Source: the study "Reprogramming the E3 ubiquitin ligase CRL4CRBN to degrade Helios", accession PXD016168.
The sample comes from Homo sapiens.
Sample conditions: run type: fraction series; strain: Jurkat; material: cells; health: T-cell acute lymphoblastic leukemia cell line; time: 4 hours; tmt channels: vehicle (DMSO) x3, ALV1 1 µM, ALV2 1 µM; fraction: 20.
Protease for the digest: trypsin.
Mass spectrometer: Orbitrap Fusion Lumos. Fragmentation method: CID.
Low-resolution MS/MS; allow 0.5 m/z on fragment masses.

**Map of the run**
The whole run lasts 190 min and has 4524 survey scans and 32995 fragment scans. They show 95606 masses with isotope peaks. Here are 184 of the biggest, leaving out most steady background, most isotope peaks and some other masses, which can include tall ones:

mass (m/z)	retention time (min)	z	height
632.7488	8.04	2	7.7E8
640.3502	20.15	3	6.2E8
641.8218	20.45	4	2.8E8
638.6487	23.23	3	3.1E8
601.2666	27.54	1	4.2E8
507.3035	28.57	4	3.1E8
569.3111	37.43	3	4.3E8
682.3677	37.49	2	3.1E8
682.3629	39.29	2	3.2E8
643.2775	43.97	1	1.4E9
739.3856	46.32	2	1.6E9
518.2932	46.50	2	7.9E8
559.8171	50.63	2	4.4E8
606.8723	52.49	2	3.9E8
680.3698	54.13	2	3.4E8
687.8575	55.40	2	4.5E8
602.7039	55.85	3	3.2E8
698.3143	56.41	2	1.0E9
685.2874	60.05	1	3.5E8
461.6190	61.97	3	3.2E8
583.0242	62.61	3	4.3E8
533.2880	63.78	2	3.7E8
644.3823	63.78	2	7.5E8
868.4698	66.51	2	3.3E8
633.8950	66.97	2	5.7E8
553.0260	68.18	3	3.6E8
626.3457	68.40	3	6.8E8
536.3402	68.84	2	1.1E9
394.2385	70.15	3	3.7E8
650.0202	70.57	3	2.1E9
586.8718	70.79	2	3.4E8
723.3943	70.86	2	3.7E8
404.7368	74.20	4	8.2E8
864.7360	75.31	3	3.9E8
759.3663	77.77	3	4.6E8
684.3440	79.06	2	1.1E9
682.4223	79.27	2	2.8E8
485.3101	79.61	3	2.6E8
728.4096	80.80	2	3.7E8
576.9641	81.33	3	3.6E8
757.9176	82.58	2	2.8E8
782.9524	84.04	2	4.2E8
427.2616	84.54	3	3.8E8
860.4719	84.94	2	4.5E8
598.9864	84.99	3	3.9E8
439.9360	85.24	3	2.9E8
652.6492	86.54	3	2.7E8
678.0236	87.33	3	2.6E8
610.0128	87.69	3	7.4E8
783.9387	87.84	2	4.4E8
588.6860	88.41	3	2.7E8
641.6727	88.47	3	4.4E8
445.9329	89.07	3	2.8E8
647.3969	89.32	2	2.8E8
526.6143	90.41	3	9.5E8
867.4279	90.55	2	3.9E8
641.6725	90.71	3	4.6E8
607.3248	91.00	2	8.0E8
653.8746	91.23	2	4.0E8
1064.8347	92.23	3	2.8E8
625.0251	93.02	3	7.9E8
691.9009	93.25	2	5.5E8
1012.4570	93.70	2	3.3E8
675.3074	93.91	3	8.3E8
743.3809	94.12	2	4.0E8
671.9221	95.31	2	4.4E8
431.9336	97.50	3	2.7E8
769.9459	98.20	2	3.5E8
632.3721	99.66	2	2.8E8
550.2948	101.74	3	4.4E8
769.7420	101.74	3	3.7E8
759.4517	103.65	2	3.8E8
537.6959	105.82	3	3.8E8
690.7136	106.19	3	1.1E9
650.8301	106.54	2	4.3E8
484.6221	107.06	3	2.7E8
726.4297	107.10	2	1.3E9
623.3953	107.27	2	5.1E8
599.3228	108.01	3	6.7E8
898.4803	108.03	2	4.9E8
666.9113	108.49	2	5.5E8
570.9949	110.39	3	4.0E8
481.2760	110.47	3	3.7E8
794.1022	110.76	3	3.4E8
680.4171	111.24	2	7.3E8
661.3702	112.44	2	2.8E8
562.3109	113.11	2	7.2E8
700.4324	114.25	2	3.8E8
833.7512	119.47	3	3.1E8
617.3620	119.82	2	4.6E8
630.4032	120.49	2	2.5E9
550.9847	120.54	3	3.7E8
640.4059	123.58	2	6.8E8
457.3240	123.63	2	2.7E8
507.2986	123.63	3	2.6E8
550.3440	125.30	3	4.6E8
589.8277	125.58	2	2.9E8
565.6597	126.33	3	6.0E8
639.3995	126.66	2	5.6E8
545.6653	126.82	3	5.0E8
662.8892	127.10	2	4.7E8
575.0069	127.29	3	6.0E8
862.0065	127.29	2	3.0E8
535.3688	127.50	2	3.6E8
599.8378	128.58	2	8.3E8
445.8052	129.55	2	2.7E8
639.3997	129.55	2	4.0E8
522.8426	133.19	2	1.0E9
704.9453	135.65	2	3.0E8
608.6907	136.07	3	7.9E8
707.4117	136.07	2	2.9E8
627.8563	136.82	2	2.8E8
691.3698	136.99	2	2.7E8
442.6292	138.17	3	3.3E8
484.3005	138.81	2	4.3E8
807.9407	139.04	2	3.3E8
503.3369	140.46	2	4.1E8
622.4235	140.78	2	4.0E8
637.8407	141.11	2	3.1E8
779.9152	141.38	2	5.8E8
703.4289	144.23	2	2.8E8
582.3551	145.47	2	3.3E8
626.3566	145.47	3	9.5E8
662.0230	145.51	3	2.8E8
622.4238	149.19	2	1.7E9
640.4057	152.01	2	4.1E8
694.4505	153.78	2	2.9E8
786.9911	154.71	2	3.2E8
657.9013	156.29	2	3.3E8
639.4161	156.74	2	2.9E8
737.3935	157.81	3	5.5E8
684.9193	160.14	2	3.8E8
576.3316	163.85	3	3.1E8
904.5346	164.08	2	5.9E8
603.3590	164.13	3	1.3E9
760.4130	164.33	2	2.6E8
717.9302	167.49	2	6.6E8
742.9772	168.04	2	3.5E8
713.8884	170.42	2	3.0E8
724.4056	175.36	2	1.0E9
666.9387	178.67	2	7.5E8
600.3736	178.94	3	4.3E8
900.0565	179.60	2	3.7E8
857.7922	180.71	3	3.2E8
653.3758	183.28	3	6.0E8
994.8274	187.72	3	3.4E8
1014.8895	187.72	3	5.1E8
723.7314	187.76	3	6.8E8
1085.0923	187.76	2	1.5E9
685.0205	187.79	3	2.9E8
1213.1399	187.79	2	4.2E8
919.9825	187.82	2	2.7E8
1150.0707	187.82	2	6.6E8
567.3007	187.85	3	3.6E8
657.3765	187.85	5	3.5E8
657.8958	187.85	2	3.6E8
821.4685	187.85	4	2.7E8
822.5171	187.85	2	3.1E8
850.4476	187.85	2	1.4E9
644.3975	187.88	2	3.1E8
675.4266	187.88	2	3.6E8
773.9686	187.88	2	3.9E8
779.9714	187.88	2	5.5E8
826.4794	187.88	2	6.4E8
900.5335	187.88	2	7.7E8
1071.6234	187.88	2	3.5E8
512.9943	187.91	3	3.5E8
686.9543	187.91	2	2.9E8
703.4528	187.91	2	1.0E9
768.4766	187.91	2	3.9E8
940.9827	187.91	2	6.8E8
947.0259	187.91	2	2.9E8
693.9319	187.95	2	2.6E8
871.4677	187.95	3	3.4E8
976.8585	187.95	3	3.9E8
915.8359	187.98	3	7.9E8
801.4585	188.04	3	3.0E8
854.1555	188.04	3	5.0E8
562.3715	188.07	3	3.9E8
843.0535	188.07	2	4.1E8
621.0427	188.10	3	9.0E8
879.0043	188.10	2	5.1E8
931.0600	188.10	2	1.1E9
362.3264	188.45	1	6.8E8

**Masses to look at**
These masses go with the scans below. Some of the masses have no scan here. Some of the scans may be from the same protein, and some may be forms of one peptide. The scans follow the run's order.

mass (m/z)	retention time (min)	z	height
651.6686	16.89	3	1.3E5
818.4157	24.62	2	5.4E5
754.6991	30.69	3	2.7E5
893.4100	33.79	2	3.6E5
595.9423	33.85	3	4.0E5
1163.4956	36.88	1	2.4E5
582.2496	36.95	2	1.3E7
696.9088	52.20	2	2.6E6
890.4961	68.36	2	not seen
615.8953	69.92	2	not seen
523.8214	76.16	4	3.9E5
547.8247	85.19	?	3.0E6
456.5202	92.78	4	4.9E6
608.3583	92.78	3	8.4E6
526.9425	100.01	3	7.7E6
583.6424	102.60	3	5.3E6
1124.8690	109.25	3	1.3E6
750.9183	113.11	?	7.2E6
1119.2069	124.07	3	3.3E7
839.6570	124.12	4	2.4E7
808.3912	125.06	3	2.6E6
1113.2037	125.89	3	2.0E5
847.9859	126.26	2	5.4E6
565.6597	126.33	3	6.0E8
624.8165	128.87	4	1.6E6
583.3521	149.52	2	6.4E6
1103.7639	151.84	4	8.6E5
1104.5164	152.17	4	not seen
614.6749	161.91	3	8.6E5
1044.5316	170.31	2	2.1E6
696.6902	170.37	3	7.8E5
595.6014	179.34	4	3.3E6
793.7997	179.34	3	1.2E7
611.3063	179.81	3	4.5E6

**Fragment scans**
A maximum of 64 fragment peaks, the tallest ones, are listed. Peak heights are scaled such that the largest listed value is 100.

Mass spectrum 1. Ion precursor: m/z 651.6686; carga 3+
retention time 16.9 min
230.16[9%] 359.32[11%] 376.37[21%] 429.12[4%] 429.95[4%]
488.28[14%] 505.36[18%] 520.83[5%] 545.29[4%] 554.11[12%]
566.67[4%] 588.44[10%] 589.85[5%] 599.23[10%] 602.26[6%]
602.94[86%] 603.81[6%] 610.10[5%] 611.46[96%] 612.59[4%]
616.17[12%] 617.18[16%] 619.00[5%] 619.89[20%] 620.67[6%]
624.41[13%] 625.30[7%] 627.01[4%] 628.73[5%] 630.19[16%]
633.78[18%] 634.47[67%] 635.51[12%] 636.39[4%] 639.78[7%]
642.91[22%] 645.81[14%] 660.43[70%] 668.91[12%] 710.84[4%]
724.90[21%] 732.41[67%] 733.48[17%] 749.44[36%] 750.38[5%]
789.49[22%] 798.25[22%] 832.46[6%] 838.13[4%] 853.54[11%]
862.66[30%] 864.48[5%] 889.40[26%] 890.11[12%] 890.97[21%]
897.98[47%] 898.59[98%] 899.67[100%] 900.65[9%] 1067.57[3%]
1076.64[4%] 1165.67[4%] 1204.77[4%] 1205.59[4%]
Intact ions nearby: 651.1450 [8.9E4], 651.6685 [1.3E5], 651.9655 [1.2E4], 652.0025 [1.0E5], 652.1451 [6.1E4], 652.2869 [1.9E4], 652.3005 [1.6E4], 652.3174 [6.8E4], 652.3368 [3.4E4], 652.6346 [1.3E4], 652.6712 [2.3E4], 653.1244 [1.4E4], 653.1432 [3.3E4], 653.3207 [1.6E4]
Putative peptide: [TMT6plex]-EEEDK[TMT6plex]DDEEK[TMT6plex]
Match confidence: secure
Close rivals: nothing close
From: Heat shock protein HSP 90-beta (HSP90AB1, P08238) (or a close relative)
What each peak is: {"b(1) or y(1)-17": 359.32, "y(1)": 376.37, "b(2)": 488.28, "y(2)": 505.36, "b(5)(2+)": 545.29, "b(3)-18": 599.23, "b(6)(2+)": 602.94, "y(6)(2+)": 611.46, "y(3)": 634.47, "y(3)+i": 635.51, "precursor-18(3+)": 645.81, "b(7)(2+)": 660.43, "y(7)(2+)": 668.91, "b(4)": 732.41, "y(4)": 749.44, "y(4)+i": 750.38, "y(9)(2+)": 798.25, "y(5)": 864.48}

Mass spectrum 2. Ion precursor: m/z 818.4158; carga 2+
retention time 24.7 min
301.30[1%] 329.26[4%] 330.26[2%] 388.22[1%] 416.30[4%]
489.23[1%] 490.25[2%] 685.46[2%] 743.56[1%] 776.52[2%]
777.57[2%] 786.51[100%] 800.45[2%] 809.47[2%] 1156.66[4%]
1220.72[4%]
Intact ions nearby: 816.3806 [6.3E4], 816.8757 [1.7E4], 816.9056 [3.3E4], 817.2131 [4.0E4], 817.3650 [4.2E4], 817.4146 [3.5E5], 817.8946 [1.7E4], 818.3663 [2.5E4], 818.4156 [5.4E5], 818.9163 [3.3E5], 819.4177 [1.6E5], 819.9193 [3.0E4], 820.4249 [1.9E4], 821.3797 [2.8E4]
Putative peptide: [TMT6plex]-GEPAM[Oxidation]ESSQIVSR
Match confidence: uncertain
Close rivals: nothing close
From: Pericentriolar material 1 protein (PCM1, Q15154), if the peptide is right
What each peak is: {"a(2)": 388.22, "b(2)": 416.30, "y(11)": 1220.72}

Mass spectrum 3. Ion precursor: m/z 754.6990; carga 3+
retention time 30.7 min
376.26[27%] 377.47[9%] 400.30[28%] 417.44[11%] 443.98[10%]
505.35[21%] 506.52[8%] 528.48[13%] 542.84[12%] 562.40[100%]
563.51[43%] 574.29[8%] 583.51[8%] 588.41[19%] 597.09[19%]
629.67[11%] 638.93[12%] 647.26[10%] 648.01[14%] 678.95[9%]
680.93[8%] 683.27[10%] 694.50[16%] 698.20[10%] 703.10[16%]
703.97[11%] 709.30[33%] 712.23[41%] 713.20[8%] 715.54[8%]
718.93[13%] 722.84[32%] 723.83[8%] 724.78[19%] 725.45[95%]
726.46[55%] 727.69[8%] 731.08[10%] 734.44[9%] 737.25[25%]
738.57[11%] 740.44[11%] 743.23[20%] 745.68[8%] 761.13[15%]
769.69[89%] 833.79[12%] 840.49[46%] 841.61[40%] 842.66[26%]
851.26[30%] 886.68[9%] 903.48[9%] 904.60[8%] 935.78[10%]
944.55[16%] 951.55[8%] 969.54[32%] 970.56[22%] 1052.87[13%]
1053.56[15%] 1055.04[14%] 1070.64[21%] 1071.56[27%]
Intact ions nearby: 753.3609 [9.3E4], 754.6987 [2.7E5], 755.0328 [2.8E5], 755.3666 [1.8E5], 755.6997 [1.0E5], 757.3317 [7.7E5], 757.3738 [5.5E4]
Putative peptide: GIK[TMT6plex]TC[Carbamidomethyl]NC[Carbamidomethyl]ETEDYGEK[TMT6plex]
Match confidence: secure
Close rivals: nothing close
From: Heterogeneous nuclear ribonucleoprotein U (HNRNPU, Q00839)
What each peak is: {"y(1)": 376.26, "y(2)": 505.35, "y(2)+i": 506.52, "b(3)": 528.48, "y(3)": 562.40, "y(3)+i": 563.51, "b(8)(2+)": 597.09, "b(10)(2+)": 712.23, "y(4)": 725.45, "y(4)+i": 726.46, "b(11)(2+)": 769.69, "y(5)": 840.49, "b(6)": 903.48, "y(6)-18": 951.55, "y(6)": 969.54, "y(6)+i": 970.56, "y(7)": 1070.64}

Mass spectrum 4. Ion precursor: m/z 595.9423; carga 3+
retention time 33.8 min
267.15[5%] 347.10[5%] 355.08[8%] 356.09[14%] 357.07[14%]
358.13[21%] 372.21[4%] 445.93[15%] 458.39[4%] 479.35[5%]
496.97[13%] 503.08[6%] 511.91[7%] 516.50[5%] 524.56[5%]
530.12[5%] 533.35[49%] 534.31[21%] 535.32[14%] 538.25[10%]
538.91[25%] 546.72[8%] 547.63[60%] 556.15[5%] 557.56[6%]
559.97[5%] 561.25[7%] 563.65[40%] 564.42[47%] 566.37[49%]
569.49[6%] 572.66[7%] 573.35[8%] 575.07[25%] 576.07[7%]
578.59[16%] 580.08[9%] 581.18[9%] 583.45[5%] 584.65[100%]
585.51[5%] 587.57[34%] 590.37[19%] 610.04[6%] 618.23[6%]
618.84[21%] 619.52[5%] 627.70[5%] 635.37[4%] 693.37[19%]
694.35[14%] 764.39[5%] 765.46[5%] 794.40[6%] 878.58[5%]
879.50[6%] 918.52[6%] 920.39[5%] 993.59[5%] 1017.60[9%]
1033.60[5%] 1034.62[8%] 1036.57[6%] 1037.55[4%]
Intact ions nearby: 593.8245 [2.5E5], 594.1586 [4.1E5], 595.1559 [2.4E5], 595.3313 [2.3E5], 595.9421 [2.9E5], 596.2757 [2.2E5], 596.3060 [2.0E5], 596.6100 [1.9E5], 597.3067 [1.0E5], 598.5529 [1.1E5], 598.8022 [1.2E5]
Putative peptide: [TMT6plex]-YLEENNTC[Carbamidomethyl]PTC[Carbamidomethyl]R
Match confidence: probable
Close rivals: nothing close
From: Polycomb group RING finger protein 3 (PCGF3, Q3KNV8)
What each peak is: {"y(7)-18(2+)": 445.93, "b(6)(2+)": 496.97, "y(8)(2+)": 511.91, "y(4)": 533.35, "y(4)+i": 534.31, "b(7)-18(2+)": 538.25, "b(7)(2+)": 547.63, "b(3)": 635.37, "y(5)": 693.37, "b(4)": 764.39, "y(6)": 794.40, "b(5)": 878.58}

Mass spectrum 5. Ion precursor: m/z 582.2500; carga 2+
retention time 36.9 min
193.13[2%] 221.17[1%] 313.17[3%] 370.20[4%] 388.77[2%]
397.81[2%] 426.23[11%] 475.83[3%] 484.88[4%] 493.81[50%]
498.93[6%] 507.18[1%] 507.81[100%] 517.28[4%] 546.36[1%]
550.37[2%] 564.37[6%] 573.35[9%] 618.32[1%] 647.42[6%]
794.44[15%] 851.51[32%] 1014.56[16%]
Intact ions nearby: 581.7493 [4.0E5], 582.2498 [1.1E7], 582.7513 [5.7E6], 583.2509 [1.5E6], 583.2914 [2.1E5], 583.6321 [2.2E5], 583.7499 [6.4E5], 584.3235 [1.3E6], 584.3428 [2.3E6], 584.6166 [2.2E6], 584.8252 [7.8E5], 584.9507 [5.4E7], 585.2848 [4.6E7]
Putative peptide: [TMT6plex]-DNSTM[Oxidation]GYM
Match confidence: secure
Close rivals: nothing close
From: Heat shock protein HSP 90-beta (HSP90AB1, P08238) (or a close relative)
What each peak is: {"y(2)": 313.17, "y(3)": 370.20, "y(4)": 517.28, "b(3)": 546.36, "precursor-18(2+)": 573.35, "y(5)": 618.32, "b(4)": 647.42, "b(5)": 794.44, "b(6)": 851.51, "b(7)": 1014.56}

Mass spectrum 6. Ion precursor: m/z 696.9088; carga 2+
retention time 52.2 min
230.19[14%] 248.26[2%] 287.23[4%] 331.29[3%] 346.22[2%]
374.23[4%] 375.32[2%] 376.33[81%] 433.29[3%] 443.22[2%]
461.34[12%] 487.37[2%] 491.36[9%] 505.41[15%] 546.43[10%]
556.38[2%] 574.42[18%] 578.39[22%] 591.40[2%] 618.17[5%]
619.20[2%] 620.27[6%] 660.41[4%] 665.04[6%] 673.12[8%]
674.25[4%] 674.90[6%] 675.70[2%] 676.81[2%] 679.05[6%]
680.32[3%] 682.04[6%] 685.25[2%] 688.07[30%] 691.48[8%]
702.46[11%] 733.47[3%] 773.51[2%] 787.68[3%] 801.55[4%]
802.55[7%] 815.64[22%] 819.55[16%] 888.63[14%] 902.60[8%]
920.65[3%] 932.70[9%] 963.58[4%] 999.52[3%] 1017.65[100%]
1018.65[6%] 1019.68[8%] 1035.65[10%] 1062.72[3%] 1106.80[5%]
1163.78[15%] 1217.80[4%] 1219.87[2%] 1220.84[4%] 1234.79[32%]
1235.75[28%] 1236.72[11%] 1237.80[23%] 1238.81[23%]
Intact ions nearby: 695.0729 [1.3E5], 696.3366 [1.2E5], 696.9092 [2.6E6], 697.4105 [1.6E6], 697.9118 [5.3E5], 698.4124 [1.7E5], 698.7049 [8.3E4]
Putative peptide: [TMT6plex]-GSSIQLSDK[TMT6plex]
Match confidence: secure
Close rivals: nothing close
From: Transforming growth factor-beta receptor-associated protein 1 (TGFBRAP1, Q8WUH2)
What each peak is: {"b(1)": 287.23, "b(2)": 374.23, "y(1)": 376.33, "a(3)": 433.29, "b(3)": 461.34, "y(2)": 491.36, "a(4)": 546.43, "b(4)-18": 556.38, "b(4)": 574.42, "y(3)": 578.39, "precursor-18(2+)": 688.07, "y(4)": 691.48, "b(5)": 702.46, "y(5)-18": 801.55, "y(5)-17": 802.55, "b(6)": 815.64, "y(5)": 819.55, "b(7)": 902.60, "y(6)": 932.70, "b(8)-18": 999.52, "b(8)": 1017.65, "b(8)+i": 1018.65, "y(7)": 1019.68, "y(8)": 1106.80}

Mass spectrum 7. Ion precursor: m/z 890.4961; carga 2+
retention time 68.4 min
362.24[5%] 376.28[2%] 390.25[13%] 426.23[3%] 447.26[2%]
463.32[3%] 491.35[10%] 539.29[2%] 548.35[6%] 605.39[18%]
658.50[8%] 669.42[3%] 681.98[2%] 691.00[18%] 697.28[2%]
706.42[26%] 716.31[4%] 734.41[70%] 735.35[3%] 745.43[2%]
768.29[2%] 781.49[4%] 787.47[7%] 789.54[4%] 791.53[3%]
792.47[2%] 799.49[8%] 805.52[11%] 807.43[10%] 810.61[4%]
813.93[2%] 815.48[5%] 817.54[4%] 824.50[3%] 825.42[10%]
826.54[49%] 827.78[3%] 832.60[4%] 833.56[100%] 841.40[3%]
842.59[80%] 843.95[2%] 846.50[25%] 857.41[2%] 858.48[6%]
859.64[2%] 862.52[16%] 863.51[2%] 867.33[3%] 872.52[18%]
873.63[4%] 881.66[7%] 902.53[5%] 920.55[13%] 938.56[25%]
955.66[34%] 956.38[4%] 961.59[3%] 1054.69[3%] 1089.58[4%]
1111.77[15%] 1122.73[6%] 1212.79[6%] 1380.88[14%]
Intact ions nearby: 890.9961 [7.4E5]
Putative peptide: GAPSSPATGVLPSPQGK[TMT6plex]
Match confidence: secure
Close rivals: nothing close
From: Nucleoporin NUP188 (NUP188, Q5SRE5)
What each peak is: {"y(1)": 376.28, "y(4)": 658.50, "b(8)": 669.42, "y(12)(2+)": 691.00, "y(13)(2+)": 734.41, "y(5)": 745.43, "b(10)-18": 807.43, "y(6)-18": 824.50, "b(10)": 825.42, "y(15)(2+)": 826.54, "y(6)": 842.59, "precursor-18(2+)": 881.66, "b(11)-18": 920.55, "b(11)": 938.56, "y(7)": 955.66, "y(8)": 1054.69, "y(9)": 1111.77, "b(13)": 1122.73, "y(10)": 1212.79, "y(12)": 1380.88}

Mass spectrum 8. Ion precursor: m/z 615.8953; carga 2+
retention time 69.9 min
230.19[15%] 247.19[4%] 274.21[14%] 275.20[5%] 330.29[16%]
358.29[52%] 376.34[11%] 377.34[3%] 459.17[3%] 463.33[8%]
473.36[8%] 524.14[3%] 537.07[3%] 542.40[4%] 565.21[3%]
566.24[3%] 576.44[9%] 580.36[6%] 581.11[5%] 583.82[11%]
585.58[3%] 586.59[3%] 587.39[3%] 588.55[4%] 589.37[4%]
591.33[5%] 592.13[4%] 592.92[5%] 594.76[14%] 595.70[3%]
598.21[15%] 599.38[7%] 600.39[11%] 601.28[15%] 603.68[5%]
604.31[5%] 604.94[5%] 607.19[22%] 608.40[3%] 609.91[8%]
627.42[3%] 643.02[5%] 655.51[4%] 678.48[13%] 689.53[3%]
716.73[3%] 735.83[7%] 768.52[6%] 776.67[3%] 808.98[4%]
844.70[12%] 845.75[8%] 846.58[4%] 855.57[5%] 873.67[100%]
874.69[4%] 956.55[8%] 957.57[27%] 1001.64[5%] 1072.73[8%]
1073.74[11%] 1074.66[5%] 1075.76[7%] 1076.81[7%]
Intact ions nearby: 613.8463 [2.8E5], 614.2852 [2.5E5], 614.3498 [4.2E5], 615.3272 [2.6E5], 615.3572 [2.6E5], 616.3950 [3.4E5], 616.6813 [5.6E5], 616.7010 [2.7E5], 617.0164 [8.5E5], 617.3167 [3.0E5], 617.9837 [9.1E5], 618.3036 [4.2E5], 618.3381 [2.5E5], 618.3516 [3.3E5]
Putative peptide: [TMT6plex]-QPSILSK[TMT6plex]
Match confidence: secure
Close rivals: nothing close
From: Ubiquitin carboxyl-terminal hydrolase 1 (USP1, O94782)
What each peak is: {"a(1)": 330.29, "b(1)": 358.29, "y(1)": 376.34, "y(1)+i": 377.34, "y(2)": 463.33, "b(3)": 542.40, "y(3)": 576.44, "precursor-18(2+)": 607.19, "a(4)": 627.42, "b(4)": 655.51, "y(4)": 689.53, "b(5)": 768.52, "y(5)": 776.67, "y(6)": 873.67, "y(6)+i": 874.69}

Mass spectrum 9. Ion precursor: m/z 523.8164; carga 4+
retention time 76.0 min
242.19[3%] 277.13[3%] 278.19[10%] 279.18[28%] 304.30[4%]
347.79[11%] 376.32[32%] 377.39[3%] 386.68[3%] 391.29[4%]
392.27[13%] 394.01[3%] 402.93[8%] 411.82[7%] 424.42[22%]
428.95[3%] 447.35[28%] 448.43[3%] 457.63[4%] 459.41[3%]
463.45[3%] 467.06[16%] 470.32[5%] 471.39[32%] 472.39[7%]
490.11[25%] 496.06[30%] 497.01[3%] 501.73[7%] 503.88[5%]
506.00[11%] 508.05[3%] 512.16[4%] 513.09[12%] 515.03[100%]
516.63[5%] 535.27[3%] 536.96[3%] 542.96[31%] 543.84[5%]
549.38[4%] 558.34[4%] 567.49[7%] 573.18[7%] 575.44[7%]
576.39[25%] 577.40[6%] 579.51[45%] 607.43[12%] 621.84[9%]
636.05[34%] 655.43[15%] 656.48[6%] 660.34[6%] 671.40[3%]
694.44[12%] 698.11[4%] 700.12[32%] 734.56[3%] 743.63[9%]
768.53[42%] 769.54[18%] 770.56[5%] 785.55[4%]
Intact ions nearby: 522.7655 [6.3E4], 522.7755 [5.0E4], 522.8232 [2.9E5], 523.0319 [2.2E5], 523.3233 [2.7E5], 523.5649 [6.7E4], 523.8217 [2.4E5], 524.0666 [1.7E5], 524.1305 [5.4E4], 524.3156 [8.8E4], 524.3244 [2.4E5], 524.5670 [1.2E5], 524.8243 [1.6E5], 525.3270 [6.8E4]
Putative peptide: [TMT6plex]-K[TMT6plex]IEATGVIQSC[Carbamidomethyl]AK[TMT6plex]
Match confidence: secure
Close rivals: nothing close
From: Pericentriolar material 1 protein (PCM1, Q15154)
What each peak is: {"y(4)(2+)": 347.79, "y(1)": 376.32, "y(1)+i": 377.39, "y(2)": 447.35, "y(2)+i": 448.43, "b(7)(2+)": 579.51, "y(3)": 607.43, "b(8)(2+)": 636.05, "y(4)": 694.44, "b(9)(2+)": 700.12, "b(10)(2+)": 743.63}

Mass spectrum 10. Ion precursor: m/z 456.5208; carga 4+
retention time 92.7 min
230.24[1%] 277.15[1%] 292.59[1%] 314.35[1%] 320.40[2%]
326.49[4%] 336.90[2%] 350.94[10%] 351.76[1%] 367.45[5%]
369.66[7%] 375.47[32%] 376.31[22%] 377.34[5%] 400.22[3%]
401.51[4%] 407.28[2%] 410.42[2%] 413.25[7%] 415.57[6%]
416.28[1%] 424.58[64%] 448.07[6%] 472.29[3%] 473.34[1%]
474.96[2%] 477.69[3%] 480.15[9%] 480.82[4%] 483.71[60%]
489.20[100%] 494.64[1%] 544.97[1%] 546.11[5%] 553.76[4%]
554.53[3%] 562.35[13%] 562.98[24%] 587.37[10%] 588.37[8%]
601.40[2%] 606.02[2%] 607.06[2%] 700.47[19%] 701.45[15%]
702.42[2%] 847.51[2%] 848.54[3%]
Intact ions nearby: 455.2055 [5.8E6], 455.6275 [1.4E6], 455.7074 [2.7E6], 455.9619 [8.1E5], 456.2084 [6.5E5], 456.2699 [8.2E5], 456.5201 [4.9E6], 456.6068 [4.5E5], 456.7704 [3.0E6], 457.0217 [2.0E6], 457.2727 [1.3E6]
Putative peptide: RAPFDLFENK[TMT6plex]K[TMT6plex]
Match confidence: secure
Close rivals: nothing close
From: Heat shock protein HSP 90-beta (HSP90AB1, P08238) (or a close relative)
What each peak is: {"b(6)(2+)": 350.94, "y(2)(2+)": 367.45, "y(5)(3+)": 375.47, "b(7)(2+) or y(3)(2+)": 424.58, "b(4)": 472.29, "b(10)(3+)": 483.71, "b(8)(2+) or y(4)(2+)": 489.20, "b(9)(2+)": 546.11, "y(5)(2+)": 562.35, "b(5)": 587.37, "b(6)": 700.47}

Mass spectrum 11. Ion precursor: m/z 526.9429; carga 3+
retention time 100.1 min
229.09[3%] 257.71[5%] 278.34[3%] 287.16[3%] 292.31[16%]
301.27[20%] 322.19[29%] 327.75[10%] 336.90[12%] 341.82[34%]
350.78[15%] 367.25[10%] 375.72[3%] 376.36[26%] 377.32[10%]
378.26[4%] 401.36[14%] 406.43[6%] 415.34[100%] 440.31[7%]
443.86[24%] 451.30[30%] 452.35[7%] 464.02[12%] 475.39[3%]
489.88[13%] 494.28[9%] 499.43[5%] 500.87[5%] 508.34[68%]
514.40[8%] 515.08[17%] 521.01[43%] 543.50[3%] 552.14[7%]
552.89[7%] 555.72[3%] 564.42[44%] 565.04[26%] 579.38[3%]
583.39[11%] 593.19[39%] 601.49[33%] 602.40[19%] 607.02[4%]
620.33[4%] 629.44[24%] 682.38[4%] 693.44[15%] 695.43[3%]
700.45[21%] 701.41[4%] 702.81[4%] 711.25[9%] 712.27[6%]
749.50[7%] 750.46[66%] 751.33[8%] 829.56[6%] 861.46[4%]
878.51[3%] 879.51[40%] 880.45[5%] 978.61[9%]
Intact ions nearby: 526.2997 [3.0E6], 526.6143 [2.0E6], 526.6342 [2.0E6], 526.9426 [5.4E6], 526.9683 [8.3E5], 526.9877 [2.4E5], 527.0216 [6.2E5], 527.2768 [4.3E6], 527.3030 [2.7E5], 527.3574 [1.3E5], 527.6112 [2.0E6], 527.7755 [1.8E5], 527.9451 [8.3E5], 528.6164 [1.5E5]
Putative peptide: [TMT6plex]-HFSVEGQ[Deamidated]LEFR
Match confidence: secure
Close rivals: nothing close
From: Heat shock protein HSP 90-beta (HSP90AB1, P08238) (or a close relative)
What each peak is: {"b(2)(2+)": 257.71, "b(3)(2+)": 301.27, "y(2)": 322.19, "b(4)(2+)": 350.78, "y(6)(2+)": 375.72, "b(5)(2+)": 415.34, "y(7)(2+)": 440.31, "b(6)(2+)": 443.86, "y(3)": 451.30, "y(3)+i": 452.35, "y(8)(2+)": 489.88, "b(7)(2+)": 508.34, "b(2)": 514.40, "precursor-18(3+)": 521.01, "y(4)": 564.42, "b(8)(2+)": 565.04, "b(3)-18": 583.39, "b(3)": 601.49, "y(10)(2+)": 607.02, "b(9)(2+)": 629.44, "b(4)-18": 682.38, "y(5)": 693.44, "b(4)": 700.45, "b(4)+i": 701.41, "y(6)": 750.46, "y(6)+i": 751.33, "b(5)": 829.56, "y(7)-18": 861.46, "y(7)": 879.51, "y(7)+i": 880.45, "y(8)": 978.61}

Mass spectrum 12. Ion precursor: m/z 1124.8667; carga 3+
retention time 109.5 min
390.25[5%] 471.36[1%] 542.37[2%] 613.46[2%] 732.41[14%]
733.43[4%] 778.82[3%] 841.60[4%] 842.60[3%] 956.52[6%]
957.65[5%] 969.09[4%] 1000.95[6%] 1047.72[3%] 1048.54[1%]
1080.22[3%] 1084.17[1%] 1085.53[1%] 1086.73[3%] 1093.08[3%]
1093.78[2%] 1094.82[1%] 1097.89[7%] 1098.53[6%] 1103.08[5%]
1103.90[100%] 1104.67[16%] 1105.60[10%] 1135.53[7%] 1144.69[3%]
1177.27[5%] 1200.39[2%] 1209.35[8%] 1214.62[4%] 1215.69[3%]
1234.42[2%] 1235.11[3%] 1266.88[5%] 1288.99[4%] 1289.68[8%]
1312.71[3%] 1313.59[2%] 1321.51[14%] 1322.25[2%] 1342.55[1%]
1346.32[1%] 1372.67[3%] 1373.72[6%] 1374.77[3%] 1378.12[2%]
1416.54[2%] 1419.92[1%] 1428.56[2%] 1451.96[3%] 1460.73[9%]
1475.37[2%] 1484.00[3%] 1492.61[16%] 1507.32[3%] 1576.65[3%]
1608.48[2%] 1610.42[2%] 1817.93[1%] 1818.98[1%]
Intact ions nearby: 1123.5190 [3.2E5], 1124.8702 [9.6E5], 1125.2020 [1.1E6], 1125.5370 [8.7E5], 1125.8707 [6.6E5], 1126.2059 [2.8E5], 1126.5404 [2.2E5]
Putative peptide: [TMT6plex]-LQAALDDEEAGGRPAM[Oxidation]EPGN[Deamidated]GSLDLGGDSAGR
Match confidence: uncertain
Close rivals: nothing close
From: Heterogeneous nuclear ribonucleoprotein U (HNRNPU, Q00839), if the peptide is right
What each peak is: {"y(4)": 390.25, "b(2)": 471.36, "b(3)": 542.37, "b(4)": 613.46, "y(8)": 732.41, "y(8)+i": 733.43, "b(6)": 841.60, "b(7)": 956.52, "b(7)+i": 957.65, "y(23)(2+)": 1080.22, "y(24)(2+)": 1144.69, "y(25)(2+)": 1209.35, "b(9)": 1214.62, "b(9)+i": 1215.69, "y(26)(2+)": 1266.88, "b(24)(2+)": 1321.51, "y(15)": 1373.72, "y(15)+i": 1374.77, "y(30)(2+)": 1451.96, "b(28)(2+)": 1492.61, "y(19)": 1817.93, "y(19)+i": 1818.98}

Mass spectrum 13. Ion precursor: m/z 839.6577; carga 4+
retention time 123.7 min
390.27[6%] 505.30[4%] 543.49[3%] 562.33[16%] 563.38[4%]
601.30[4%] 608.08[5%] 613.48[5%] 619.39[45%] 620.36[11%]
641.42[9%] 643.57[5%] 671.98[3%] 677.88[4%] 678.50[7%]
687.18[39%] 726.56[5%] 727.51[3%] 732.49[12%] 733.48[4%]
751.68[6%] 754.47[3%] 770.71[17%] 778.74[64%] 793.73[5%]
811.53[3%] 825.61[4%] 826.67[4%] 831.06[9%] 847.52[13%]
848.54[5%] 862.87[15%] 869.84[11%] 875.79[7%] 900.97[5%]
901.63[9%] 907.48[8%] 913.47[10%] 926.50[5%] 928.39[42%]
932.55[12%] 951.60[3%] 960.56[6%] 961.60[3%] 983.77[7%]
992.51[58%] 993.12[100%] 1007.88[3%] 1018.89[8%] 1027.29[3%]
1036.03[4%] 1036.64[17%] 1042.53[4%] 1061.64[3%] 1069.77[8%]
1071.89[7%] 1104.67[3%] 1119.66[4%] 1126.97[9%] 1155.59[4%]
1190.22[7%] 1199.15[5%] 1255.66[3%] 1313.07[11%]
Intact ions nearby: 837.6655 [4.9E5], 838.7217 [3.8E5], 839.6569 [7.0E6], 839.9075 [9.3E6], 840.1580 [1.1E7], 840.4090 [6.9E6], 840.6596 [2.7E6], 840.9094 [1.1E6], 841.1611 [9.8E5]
Putative peptide: [TMT6plex]-LQAALDDEEAGGRPAMEPGNGSLDLGGDSAGR
Match confidence: secure
Close rivals: nothing close
From: Heterogeneous nuclear ribonucleoprotein U (HNRNPU, Q00839)
What each peak is: {"y(4)": 390.27, "y(5)": 505.30, "y(6)": 562.33, "y(6)+i": 563.38, "b(4)": 613.48, "y(7)": 619.39, "y(7)+i": 620.36, "y(15)(2+)": 687.18, "b(5)": 726.56, "b(5)+i": 727.51, "y(8)": 732.49, "y(8)+i": 733.48, "y(16)(2+)": 751.68, "b(13)(2+)": 778.74, "y(9)": 847.52, "y(9)+i": 848.54, "b(15)(2+)": 862.87, "y(19)(2+)": 900.97, "b(16)(2+)": 928.39, "y(10)": 960.56, "y(10)+i": 961.60, "b(17)(2+)": 992.51, "y(22)(2+)": 1036.03, "b(19)(2+)": 1069.77, "y(23)(2+)": 1071.89, "y(12)": 1104.67, "b(20)(2+)": 1126.97, "b(24)(2+)": 1313.07}

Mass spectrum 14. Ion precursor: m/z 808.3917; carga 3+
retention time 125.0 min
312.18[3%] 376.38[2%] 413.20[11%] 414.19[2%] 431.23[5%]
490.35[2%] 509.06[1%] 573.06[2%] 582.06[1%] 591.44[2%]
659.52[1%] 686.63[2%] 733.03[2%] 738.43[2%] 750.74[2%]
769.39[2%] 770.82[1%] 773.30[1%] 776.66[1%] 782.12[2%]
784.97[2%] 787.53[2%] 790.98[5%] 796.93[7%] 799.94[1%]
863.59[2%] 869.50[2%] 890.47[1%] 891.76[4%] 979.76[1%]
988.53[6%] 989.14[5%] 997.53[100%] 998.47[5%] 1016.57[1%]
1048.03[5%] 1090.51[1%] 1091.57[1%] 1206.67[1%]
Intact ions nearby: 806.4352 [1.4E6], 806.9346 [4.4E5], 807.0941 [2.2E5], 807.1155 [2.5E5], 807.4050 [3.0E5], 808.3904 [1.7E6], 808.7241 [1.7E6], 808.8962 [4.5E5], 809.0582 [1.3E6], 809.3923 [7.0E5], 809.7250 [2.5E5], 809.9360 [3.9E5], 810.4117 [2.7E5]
Putative peptide: [Acetyl]-ADTTPNGPQGAGAVQFMM[Oxidation]TNK[TMT6plex]
Match confidence: probable
Close rivals: [Acetyl]-ADTTPNGPQGAGAVQFM[Oxidation]MTNK[TMT6plex], outside chance
From: Transmembrane protein 33 (TMEM33, P57088)
What each peak is, assuming the first: {"b(3)-18": 312.18, "b(4)-18": 413.20, "b(4)-18+i": 414.19, "b(4)": 431.23, "y(2)": 490.35, "y(7)(2+)": 573.06, "y(10)(2+)": 686.63, "y(15)(2+)": 891.76}

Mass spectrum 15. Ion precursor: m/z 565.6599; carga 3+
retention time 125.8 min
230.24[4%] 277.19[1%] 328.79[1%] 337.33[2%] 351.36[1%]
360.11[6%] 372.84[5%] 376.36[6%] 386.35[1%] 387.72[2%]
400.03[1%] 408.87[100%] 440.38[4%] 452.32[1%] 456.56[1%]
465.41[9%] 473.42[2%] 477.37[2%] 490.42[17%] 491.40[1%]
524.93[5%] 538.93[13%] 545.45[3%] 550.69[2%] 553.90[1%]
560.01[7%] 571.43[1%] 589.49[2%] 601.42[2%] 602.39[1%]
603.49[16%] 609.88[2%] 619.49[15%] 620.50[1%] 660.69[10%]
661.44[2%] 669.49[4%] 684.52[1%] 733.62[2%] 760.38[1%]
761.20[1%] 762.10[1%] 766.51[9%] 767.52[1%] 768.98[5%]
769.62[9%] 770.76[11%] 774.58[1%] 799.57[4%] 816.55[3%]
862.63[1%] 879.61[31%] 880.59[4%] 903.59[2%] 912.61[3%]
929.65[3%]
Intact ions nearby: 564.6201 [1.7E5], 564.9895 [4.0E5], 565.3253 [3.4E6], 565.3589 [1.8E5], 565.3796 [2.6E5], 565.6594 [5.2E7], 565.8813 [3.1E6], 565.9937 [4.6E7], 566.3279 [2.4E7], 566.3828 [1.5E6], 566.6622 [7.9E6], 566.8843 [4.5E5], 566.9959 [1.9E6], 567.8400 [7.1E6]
Putative peptide: [TMT6plex]-RAPFDLFENK[TMT6plex]
Match confidence: secure
Close rivals: nothing close
From: Heat shock protein HSP 90-beta (HSP90AB1, P08238) (or a close relative)
What each peak is: {"y(1)": 376.36, "b(5)(2+)": 408.87, "b(6)(2+)": 465.41, "y(2)-17": 473.42, "y(2)": 490.42, "y(2)+i": 491.40, "b(7)(2+)": 538.93, "y(3)-18": 601.42, "b(8)(2+)": 603.49, "y(3)": 619.49, "y(3)+i": 620.50, "b(9)(2+)": 660.69, "y(4)": 766.51, "y(4)+i": 767.52, "b(5)-17": 799.57, "b(5)": 816.55, "y(5)": 879.61, "y(5)+i": 880.59, "b(6)-17": 912.61, "b(6)": 929.65}

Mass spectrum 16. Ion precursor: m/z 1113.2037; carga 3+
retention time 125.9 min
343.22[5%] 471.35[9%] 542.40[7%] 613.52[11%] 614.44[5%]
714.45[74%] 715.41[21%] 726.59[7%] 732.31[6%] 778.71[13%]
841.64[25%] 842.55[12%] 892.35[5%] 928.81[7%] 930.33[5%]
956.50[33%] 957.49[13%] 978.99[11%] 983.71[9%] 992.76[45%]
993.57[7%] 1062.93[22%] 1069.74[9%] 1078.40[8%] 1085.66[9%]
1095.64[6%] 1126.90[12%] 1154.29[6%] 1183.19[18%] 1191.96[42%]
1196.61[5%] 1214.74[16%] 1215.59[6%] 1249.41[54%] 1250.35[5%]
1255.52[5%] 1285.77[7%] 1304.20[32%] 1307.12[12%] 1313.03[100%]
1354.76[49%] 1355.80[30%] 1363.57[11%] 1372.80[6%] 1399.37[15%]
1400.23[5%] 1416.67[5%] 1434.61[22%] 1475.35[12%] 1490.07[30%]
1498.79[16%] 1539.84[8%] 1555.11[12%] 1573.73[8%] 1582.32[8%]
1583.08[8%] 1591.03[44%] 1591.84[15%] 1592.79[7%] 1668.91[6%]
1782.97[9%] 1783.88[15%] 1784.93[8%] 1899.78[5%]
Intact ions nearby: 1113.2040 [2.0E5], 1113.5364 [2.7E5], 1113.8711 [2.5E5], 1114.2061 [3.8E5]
Putative peptide: [TMT6plex]-LQAALDDEEAGGRPAMEPGNGSLDLGGD[Dehydrated]SAGR
Match confidence: uncertain
Close rivals: [TMT6plex]-LQAALDDEEAGGRPAMEPGNGSLDLGGDS[Dehydrated]AGR, outside chance; [TMT6plex]-LQAALDDEEAGGRPAMEPGNGSLD[Dehydrated]LGGDSAGR, outside chance
From: Heterogeneous nuclear ribonucleoprotein U (HNRNPU, Q00839), if the peptide is right
What each peak is, assuming the first: {"b(1)": 343.22, "b(2)": 471.35, "b(3)": 542.40, "b(4)": 613.52, "b(4)+i": 614.44, "y(8)": 714.45, "y(8)+i": 715.41, "b(5)": 726.59, "b(13)(2+)": 778.71, "b(6)": 841.64, "b(6)+i": 842.55, "y(19)(2+)": 892.35, "b(7) or y(30)(3+)": 956.50, "b(17)-18(2+)": 983.71, "b(17)(2+)": 992.76, "y(23)(2+)": 1062.93, "b(19)(2+)": 1069.74, "b(8)": 1085.66, "b(20)(2+) or y(24)(2+)": 1126.90, "y(25)(2+)": 1191.96, "b(9)-18": 1196.61, "b(9)": 1214.74, "b(9)+i": 1215.59, "y(26)(2+)": 1249.41, "b(23)(2+)": 1255.52, "b(10)": 1285.77, "b(24)(2+)": 1313.03, "y(15)": 1354.76, "y(15)+i": 1355.80, "y(28)(2+)": 1363.57, "y(30)(2+)": 1434.61, "b(31)(2+)": 1582.32, "y(18)-17": 1668.91, "y(19)": 1782.97}

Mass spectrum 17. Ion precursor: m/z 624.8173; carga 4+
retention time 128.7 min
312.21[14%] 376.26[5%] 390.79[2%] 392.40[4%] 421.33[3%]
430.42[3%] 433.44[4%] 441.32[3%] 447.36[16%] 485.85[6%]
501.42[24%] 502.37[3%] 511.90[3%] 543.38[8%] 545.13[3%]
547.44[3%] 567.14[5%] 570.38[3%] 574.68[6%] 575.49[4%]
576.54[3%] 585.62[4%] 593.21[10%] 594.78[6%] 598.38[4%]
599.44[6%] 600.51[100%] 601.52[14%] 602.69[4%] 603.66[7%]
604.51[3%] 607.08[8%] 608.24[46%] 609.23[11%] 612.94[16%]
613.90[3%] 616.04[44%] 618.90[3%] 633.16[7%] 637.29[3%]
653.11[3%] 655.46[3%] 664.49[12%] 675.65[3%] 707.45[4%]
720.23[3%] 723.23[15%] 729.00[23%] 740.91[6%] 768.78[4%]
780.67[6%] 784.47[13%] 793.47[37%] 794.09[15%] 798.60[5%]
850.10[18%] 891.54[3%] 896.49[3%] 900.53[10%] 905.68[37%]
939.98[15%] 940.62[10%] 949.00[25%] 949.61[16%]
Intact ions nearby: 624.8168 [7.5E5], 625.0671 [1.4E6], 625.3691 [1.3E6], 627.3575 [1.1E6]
Putative peptide: [TMT6plex]-SLAVPTIEELEDEEERN[Deamidated]HR
Match confidence: secure
Close rivals: nothing close
From: U3 small nucleolar RNA-associated protein 14 homolog A (UTP14A, Q9BVJ6)
What each peak is: {"y(2)": 312.21, "b(2)": 430.42, "b(3)": 501.42, "b(3)+i": 502.37, "y(8)(2+)": 543.38, "b(4)": 600.51, "b(4)+i": 601.52, "y(9)(2+)": 608.24, "y(10)(2+)": 664.49, "y(11)(2+)": 729.00, "y(12)-18(2+)": 784.47, "y(12)(2+)": 793.47, "b(6)": 798.60, "y(13)(2+)": 850.10, "y(14)(2+)": 900.53, "y(15)-18(2+)": 939.98}

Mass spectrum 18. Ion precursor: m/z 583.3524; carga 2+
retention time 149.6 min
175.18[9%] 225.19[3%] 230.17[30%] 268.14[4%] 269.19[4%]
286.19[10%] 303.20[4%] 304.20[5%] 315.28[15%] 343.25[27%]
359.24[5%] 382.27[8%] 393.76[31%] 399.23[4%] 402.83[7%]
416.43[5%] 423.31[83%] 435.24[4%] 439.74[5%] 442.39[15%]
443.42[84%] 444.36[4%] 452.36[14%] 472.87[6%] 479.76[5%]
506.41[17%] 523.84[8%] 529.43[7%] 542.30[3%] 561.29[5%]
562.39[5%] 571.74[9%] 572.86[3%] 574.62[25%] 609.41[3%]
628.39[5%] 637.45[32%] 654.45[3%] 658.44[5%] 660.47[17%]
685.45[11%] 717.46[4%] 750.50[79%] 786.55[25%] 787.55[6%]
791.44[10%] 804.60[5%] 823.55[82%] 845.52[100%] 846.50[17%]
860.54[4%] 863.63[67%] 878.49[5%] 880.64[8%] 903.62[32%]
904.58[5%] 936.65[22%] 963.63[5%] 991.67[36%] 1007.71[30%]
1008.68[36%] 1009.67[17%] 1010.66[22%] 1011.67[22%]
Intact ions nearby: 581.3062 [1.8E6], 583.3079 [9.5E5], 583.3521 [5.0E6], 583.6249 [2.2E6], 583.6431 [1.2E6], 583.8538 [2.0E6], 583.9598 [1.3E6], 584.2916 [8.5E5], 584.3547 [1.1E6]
Putative peptide: [TMT6plex]-IYMLLQR
Match confidence: secure
Close rivals: nothing close
From: Nucleoporin NUP188 (NUP188, Q5SRE5)
What each peak is: {"y(1)": 175.18, "y(2)-17": 286.19, "y(2)": 303.20, "a(1)": 315.28, "b(1)": 343.25, "y(3)-17": 399.23, "y(3)": 416.43, "b(2)": 506.41, "y(4)": 529.43, "precursor-18(2+)": 574.62, "a(3)": 609.41, "b(3)": 637.45, "y(5)": 660.47, "b(4)": 750.50, "y(6)": 823.55, "b(5)-18": 845.52, "b(5)-18+i": 846.50, "b(5)": 863.63, "a(6)": 963.63, "b(6)": 991.67}

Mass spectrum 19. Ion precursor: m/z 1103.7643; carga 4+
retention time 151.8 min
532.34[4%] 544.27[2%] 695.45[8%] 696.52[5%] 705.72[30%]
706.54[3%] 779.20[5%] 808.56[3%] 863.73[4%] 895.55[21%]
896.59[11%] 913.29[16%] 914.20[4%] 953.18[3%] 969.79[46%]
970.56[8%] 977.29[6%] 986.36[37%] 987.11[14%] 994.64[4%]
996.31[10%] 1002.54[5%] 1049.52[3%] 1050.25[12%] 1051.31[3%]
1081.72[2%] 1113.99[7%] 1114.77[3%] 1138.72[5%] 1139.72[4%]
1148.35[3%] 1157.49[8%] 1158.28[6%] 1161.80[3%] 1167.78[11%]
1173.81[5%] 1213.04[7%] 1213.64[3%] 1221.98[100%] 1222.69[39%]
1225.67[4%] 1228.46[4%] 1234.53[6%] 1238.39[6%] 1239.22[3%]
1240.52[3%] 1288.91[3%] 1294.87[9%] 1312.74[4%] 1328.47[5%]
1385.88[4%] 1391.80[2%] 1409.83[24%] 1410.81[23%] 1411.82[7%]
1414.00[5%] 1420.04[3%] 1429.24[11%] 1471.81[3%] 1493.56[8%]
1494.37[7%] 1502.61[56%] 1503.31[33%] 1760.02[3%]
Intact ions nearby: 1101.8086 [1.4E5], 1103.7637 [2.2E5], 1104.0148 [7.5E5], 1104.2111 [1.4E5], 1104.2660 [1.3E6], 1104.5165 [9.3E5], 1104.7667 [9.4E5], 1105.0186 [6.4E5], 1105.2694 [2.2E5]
Putative peptide: [TMT6plex]-DLESANLTANQHSDVIC[Carbamidomethyl]QSEPDDSFPSSGSVSLYEVER
Match confidence: probable
Close rivals: nothing close
From: Protection of telomeres protein 1 (POT1, Q9NUX5)
What each peak is: {"y(4)": 532.34, "y(5)": 695.45, "y(5)+i": 696.52, "y(13)(2+)": 705.72, "y(14)(2+)": 779.20, "y(6)": 808.56, "b(14)(2+)": 863.73, "y(7)": 895.55, "y(7)+i": 896.59, "b(15)(2+)": 913.29, "b(16)(2+)": 969.79, "y(18)(2+)": 986.36, "y(8)": 994.64, "y(9)": 1081.72, "y(10)": 1138.72, "b(19)(2+)": 1157.49, "b(20)(2+)": 1221.98, "y(11)": 1225.67, "y(22)(2+)": 1238.39, "y(23)(2+)": 1294.87, "y(12)": 1312.74, "y(13)-18": 1391.80, "y(13)": 1409.83, "y(13)+i": 1410.81, "b(25)(2+)": 1502.61}

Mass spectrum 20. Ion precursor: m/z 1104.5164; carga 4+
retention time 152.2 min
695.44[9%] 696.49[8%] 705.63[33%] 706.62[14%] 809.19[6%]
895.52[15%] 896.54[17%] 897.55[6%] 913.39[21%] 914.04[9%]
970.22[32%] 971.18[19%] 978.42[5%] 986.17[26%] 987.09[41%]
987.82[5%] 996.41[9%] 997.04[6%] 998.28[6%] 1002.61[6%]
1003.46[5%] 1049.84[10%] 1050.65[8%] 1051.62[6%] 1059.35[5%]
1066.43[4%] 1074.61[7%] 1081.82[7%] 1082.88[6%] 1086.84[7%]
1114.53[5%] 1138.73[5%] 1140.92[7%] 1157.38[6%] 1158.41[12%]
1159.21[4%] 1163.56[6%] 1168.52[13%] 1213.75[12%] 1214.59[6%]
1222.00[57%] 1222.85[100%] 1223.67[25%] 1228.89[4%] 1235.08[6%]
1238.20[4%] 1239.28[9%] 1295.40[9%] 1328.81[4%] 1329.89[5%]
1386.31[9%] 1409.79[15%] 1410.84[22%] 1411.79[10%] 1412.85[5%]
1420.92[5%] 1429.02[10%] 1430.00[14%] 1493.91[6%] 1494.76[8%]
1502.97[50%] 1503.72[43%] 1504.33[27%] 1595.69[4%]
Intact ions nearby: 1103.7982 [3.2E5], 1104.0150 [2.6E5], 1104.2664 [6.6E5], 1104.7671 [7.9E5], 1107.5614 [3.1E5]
Putative peptide: [TMT6plex]-DLESAN[Deamidated]LTANQHSDVIC[Carbamidomethyl]QSEPDDSFPSSGSVSLYEVER with an M+2 precursor
Match confidence: uncertain
Close rivals: [TMT6plex]-DLESANLTANQHSDVIC[Carbamidomethyl]QSEPDDSFPSSGSVSLYEVER with an M+3 precursor, outside chance; [TMT6plex]-DLESANLTAN[Deamidated]QHSDVIC[Carbamidomethyl]QSEPDDSFPSSGSVSLYEVER with an M+2 precursor, outside chance
From: Protection of telomeres protein 1 (POT1, Q9NUX5), if the peptide is right
What each peak is, assuming the first: {"y(5)": 695.44, "y(13)(2+)": 705.63, "y(7)": 895.52, "b(15)(2+)": 913.39, "b(16)(2+)": 970.22, "y(18)(2+)": 986.17, "b(8)": 1074.61, "y(10)": 1138.73, "y(21)(2+)": 1158.41, "b(20)(2+)": 1222.00, "y(22)(2+)": 1238.20, "y(13)": 1409.79, "b(24)(2+)": 1429.02, "b(25)(2+)": 1502.97}

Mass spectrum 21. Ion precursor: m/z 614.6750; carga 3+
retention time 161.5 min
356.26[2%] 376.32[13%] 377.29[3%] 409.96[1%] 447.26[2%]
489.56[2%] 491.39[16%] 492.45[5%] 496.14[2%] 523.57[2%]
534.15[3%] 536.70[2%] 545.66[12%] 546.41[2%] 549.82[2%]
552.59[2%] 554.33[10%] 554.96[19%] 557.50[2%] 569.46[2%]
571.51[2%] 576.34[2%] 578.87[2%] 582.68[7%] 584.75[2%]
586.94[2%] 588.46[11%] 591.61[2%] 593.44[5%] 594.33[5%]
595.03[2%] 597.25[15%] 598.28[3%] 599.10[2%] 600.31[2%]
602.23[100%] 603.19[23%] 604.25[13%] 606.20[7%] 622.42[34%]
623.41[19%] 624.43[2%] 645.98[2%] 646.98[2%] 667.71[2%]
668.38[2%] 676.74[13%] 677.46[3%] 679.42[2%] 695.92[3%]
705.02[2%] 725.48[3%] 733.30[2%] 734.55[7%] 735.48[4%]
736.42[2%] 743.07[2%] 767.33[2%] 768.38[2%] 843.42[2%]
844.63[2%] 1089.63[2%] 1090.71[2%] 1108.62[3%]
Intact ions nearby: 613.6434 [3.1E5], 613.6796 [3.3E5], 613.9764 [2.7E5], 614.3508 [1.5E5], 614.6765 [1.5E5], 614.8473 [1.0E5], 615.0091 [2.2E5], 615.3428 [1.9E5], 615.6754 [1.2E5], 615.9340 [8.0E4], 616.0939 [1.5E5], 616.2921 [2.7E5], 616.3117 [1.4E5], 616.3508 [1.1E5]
Putative peptide: [TMT6plex]-YN[Deamidated]ILGTNTIMDK[TMT6plex]
Match confidence: favoured
Close rivals: [TMT6plex]-YNILGTN[Deamidated]TIMDK[TMT6plex], outside chance
From: Heterogeneous nuclear ribonucleoprotein U (HNRNPU, Q00839)
What each peak is, assuming the first: {"y(1)": 376.32, "y(1)+i": 377.29, "y(2)": 491.39, "y(2)+i": 492.45, "b(8)(2+)": 554.33, "y(8)(2+)": 554.96, "a(3)": 593.44, "y(3)": 622.42, "b(10)(2+)": 676.74, "b(4)": 734.55, "y(8)": 1108.62}

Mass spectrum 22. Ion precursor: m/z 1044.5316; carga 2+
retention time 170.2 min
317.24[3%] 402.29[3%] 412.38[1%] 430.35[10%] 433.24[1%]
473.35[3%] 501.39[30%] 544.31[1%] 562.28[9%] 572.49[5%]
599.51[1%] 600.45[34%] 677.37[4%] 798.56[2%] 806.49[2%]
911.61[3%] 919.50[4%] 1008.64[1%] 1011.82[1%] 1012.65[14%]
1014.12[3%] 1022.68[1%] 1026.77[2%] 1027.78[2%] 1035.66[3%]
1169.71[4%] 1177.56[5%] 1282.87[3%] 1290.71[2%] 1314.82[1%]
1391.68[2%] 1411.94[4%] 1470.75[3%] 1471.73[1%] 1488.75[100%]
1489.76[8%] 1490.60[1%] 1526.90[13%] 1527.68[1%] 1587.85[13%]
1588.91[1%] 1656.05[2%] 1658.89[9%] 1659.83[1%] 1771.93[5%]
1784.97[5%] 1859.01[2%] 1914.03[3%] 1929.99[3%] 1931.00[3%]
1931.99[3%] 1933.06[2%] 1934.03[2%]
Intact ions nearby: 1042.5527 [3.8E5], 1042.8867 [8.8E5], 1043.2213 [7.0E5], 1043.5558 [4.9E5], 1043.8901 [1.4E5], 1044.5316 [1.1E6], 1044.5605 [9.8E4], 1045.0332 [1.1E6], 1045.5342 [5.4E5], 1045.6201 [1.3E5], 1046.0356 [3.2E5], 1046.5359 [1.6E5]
Against scan 17, this peptide measures about 408.19 Da lighter. Recurring here: scan 17's b(2), b(3), b(4) and b(6).
Putative peptide: [TMT6plex]-SLAVPTIEELEDEEER
Match confidence: secure
Close rivals: nothing close
From: U3 small nucleolar RNA-associated protein 14 homolog A (UTP14A, Q9BVJ6)
What each peak is: {"b(1)": 317.24, "a(2)": 402.29, "b(2)-18": 412.38, "b(2)": 430.35, "y(3)": 433.24, "a(3)": 473.35, "b(3)": 501.39, "y(4)-18": 544.31, "y(4)": 562.28, "a(4)": 572.49, "b(4)": 600.45, "y(5)": 677.37, "b(6)": 798.56, "b(7)": 911.61, "y(7)": 919.50, "a(8)": 1012.65, "b(8)-18": 1022.68, "precursor-18(2+)": 1035.66, "b(9)": 1169.71, "y(9)": 1177.56, "b(10)": 1282.87, "y(10)": 1290.71, "b(11)": 1411.94, "y(12)-18": 1470.75, "y(12)": 1488.75, "y(12)+i": 1489.76, "b(12)": 1526.90, "y(13)": 1587.85, "y(13)+i": 1588.91, "b(13)": 1656.05, "y(14)": 1658.89, "y(14)+i": 1659.83, "y(15)": 1771.93, "b(14)": 1784.97, "b(15)": 1914.03}

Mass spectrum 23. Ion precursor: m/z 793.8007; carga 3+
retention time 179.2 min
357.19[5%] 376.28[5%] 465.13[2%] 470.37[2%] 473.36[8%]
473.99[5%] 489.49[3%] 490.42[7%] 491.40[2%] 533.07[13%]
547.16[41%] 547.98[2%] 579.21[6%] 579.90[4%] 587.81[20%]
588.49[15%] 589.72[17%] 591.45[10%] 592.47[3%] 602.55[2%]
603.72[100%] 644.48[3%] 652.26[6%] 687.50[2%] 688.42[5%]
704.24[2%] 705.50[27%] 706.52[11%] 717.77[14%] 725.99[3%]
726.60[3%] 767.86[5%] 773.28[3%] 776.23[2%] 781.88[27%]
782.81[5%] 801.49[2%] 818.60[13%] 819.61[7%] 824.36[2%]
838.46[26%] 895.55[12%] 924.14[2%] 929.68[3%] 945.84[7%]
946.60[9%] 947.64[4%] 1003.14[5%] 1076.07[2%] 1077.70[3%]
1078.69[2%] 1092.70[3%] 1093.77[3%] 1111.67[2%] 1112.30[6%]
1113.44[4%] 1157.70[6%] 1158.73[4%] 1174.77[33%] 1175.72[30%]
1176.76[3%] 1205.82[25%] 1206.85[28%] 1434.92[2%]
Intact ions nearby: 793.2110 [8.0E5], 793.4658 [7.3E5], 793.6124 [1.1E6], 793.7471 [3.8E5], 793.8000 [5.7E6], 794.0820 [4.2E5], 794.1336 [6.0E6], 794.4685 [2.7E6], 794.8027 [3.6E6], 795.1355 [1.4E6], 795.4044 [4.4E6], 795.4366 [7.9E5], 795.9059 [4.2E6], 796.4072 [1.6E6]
Putative peptide: [TMT6plex]-K[TMT6plex]PFNFLPMQINTNK[TMT6plex]
Match confidence: secure
Close rivals: nothing close
From: Pericentriolar material 1 protein (PCM1, Q15154)
What each peak is: {"y(1)": 376.28, "y(2)": 490.42, "y(2)+i": 491.40, "b(5)(2+)": 547.16, "y(8)(2+)": 587.81, "y(3)": 591.45, "y(3)+i": 592.47, "b(6)(2+)": 603.72, "y(9)(2+)": 644.48, "y(4)-17": 688.42, "y(4)": 705.50, "y(4)+i": 706.52, "b(8)(2+) or y(10)(2+)": 717.77, "b(9)(2+)": 781.88, "y(5)": 818.60, "y(5)+i": 819.61, "b(10)(2+)": 838.46, "y(6)-17": 929.68, "y(6)": 946.60, "y(6)+i": 947.64, "y(7)": 1077.70, "y(7)+i": 1078.69, "b(5)": 1092.70, "y(8)-17": 1157.70, "y(8)-17+i": 1158.73, "y(8)": 1174.77, "y(8)+i": 1175.72, "b(6)": 1205.82, "y(10)": 1434.92}

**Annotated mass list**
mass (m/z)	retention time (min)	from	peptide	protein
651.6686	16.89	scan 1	[TMT6plex]-EEEDK[TMT6plex]DDEEK[TMT6plex]	HSP90AB1 (or a close relative)
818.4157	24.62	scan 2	[TMT6plex]-GEPAM[Oxidation]ESSQIVSR (uncertain)	PCM1, if the peptide is right
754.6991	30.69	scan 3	GIK[TMT6plex]TC[Carbamidomethyl]NC[Carbamidomethyl]ETEDYGEK[TMT6plex]	HNRNPU
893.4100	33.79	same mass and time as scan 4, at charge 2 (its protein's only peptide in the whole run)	[TMT6plex]-YLEENNTC[Carbamidomethyl]PTC[Carbamidomethyl]R	PCGF3 (rests on one peptide)
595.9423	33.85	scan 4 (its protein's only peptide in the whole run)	[TMT6plex]-YLEENNTC[Carbamidomethyl]PTC[Carbamidomethyl]R	PCGF3 (rests on one peptide)
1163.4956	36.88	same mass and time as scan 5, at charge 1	[TMT6plex]-DNSTM[Oxidation]GYM	HSP90AB1 (or a close relative)
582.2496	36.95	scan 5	[TMT6plex]-DNSTM[Oxidation]GYM	HSP90AB1 (or a close relative)
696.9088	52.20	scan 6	[TMT6plex]-GSSIQLSDK[TMT6plex]	TGFBRAP1
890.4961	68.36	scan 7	GAPSSPATGVLPSPQGK[TMT6plex]	NUP188
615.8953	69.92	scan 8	[TMT6plex]-QPSILSK[TMT6plex]	USP1
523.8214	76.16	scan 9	[TMT6plex]-K[TMT6plex]IEATGVIQSC[Carbamidomethyl]AK[TMT6plex]	PCM1
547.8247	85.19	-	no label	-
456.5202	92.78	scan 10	RAPFDLFENK[TMT6plex]K[TMT6plex]	HSP90AB1 (or a close relative)
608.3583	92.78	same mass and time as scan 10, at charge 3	RAPFDLFENK[TMT6plex]K[TMT6plex]	HSP90AB1 (or a close relative)
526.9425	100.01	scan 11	[TMT6plex]-HFSVEGQ[Deamidated]LEFR	HSP90AB1 (or a close relative)
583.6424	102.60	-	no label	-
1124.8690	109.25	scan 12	[TMT6plex]-LQAALDDEEAGGRPAM[Oxidation]EPGN[Deamidated]GSLDLGGDSAGR (only a guess)	HNRNPU, if the peptide is right
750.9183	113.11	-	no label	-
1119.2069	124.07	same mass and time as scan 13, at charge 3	[TMT6plex]-LQAALDDEEAGGRPAMEPGNGSLDLGGDSAGR	HNRNPU
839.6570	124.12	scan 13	[TMT6plex]-LQAALDDEEAGGRPAMEPGNGSLDLGGDSAGR	HNRNPU
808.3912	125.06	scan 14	[Acetyl]-ADTTPNGPQGAGAVQFMM[Oxidation]TNK[TMT6plex] (site uncertain)	TMEM33
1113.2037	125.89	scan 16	[TMT6plex]-LQAALDDEEAGGRPAMEPGNGSLDLGGD[Dehydrated]SAGR (only a guess)	HNRNPU, if the peptide is right
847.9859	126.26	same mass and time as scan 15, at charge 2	[TMT6plex]-RAPFDLFENK[TMT6plex]	HSP90AB1 (or a close relative)
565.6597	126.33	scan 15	[TMT6plex]-RAPFDLFENK[TMT6plex]	HSP90AB1 (or a close relative)
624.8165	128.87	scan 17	[TMT6plex]-SLAVPTIEELEDEEERN[Deamidated]HR	UTP14A
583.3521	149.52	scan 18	[TMT6plex]-IYMLLQR	NUP188
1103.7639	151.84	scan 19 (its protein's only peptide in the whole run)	[TMT6plex]-DLESANLTANQHSDVIC[Carbamidomethyl]QSEPDDSFPSSGSVSLYEVER	POT1 (rests on one peptide)
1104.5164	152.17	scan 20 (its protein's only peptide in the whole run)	[TMT6plex]-DLESAN[Deamidated]LTANQHSDVIC[Carbamidomethyl]QSEPDDSFPSSGSVSLYEVER with an M+2 precursor (only a guess)	POT1, if the peptide is right (rests on one peptide)
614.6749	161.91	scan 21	[TMT6plex]-YN[Deamidated]ILGTNTIMDK[TMT6plex] (site uncertain)	HNRNPU
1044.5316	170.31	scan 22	[TMT6plex]-SLAVPTIEELEDEEER	UTP14A
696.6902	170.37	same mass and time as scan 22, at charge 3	[TMT6plex]-SLAVPTIEELEDEEER	UTP14A
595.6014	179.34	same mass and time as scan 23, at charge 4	[TMT6plex]-K[TMT6plex]PFNFLPMQINTNK[TMT6plex]	PCM1
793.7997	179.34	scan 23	[TMT6plex]-K[TMT6plex]PFNFLPMQINTNK[TMT6plex]	PCM1
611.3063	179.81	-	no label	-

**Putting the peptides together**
- Scans 1, 5, 10, 11 and 15: 5 peptides of Heat shock protein HSP 90-beta (HSP90AB1, P08238). These scans cover residues 238-247, 320-330, 338-348 and 613-620 of its 724 residues. Each could also come from a close relative.
- Scans 3, 13 and 21: 3 peptides of Heterogeneous nuclear ribonucleoprotein U (HNRNPU, Q00839). These scans cover residues 38-69, 385-399 and 525-536 of its 825 residues. Scans 12 and 16 may belong here too.
- Scans 7 and 18: 2 peptides of Nucleoporin NUP188 (NUP188, Q5SRE5). These scans cover residues 593-599 and 1705-1721 of its 1749 residues.
- Scans 9 and 23: 2 peptides of Pericentriolar material 1 protein (PCM1, Q15154). These scans cover residues 139-152 and 1707-1719 of its 2024 residues. Scan 2 may belong here too.
- Scans 17 and 22: 2 peptides of U3 small nucleolar RNA-associated protein 14 homolog A (UTP14A, Q9BVJ6). These scans cover residues 574-592 of its 771 residues.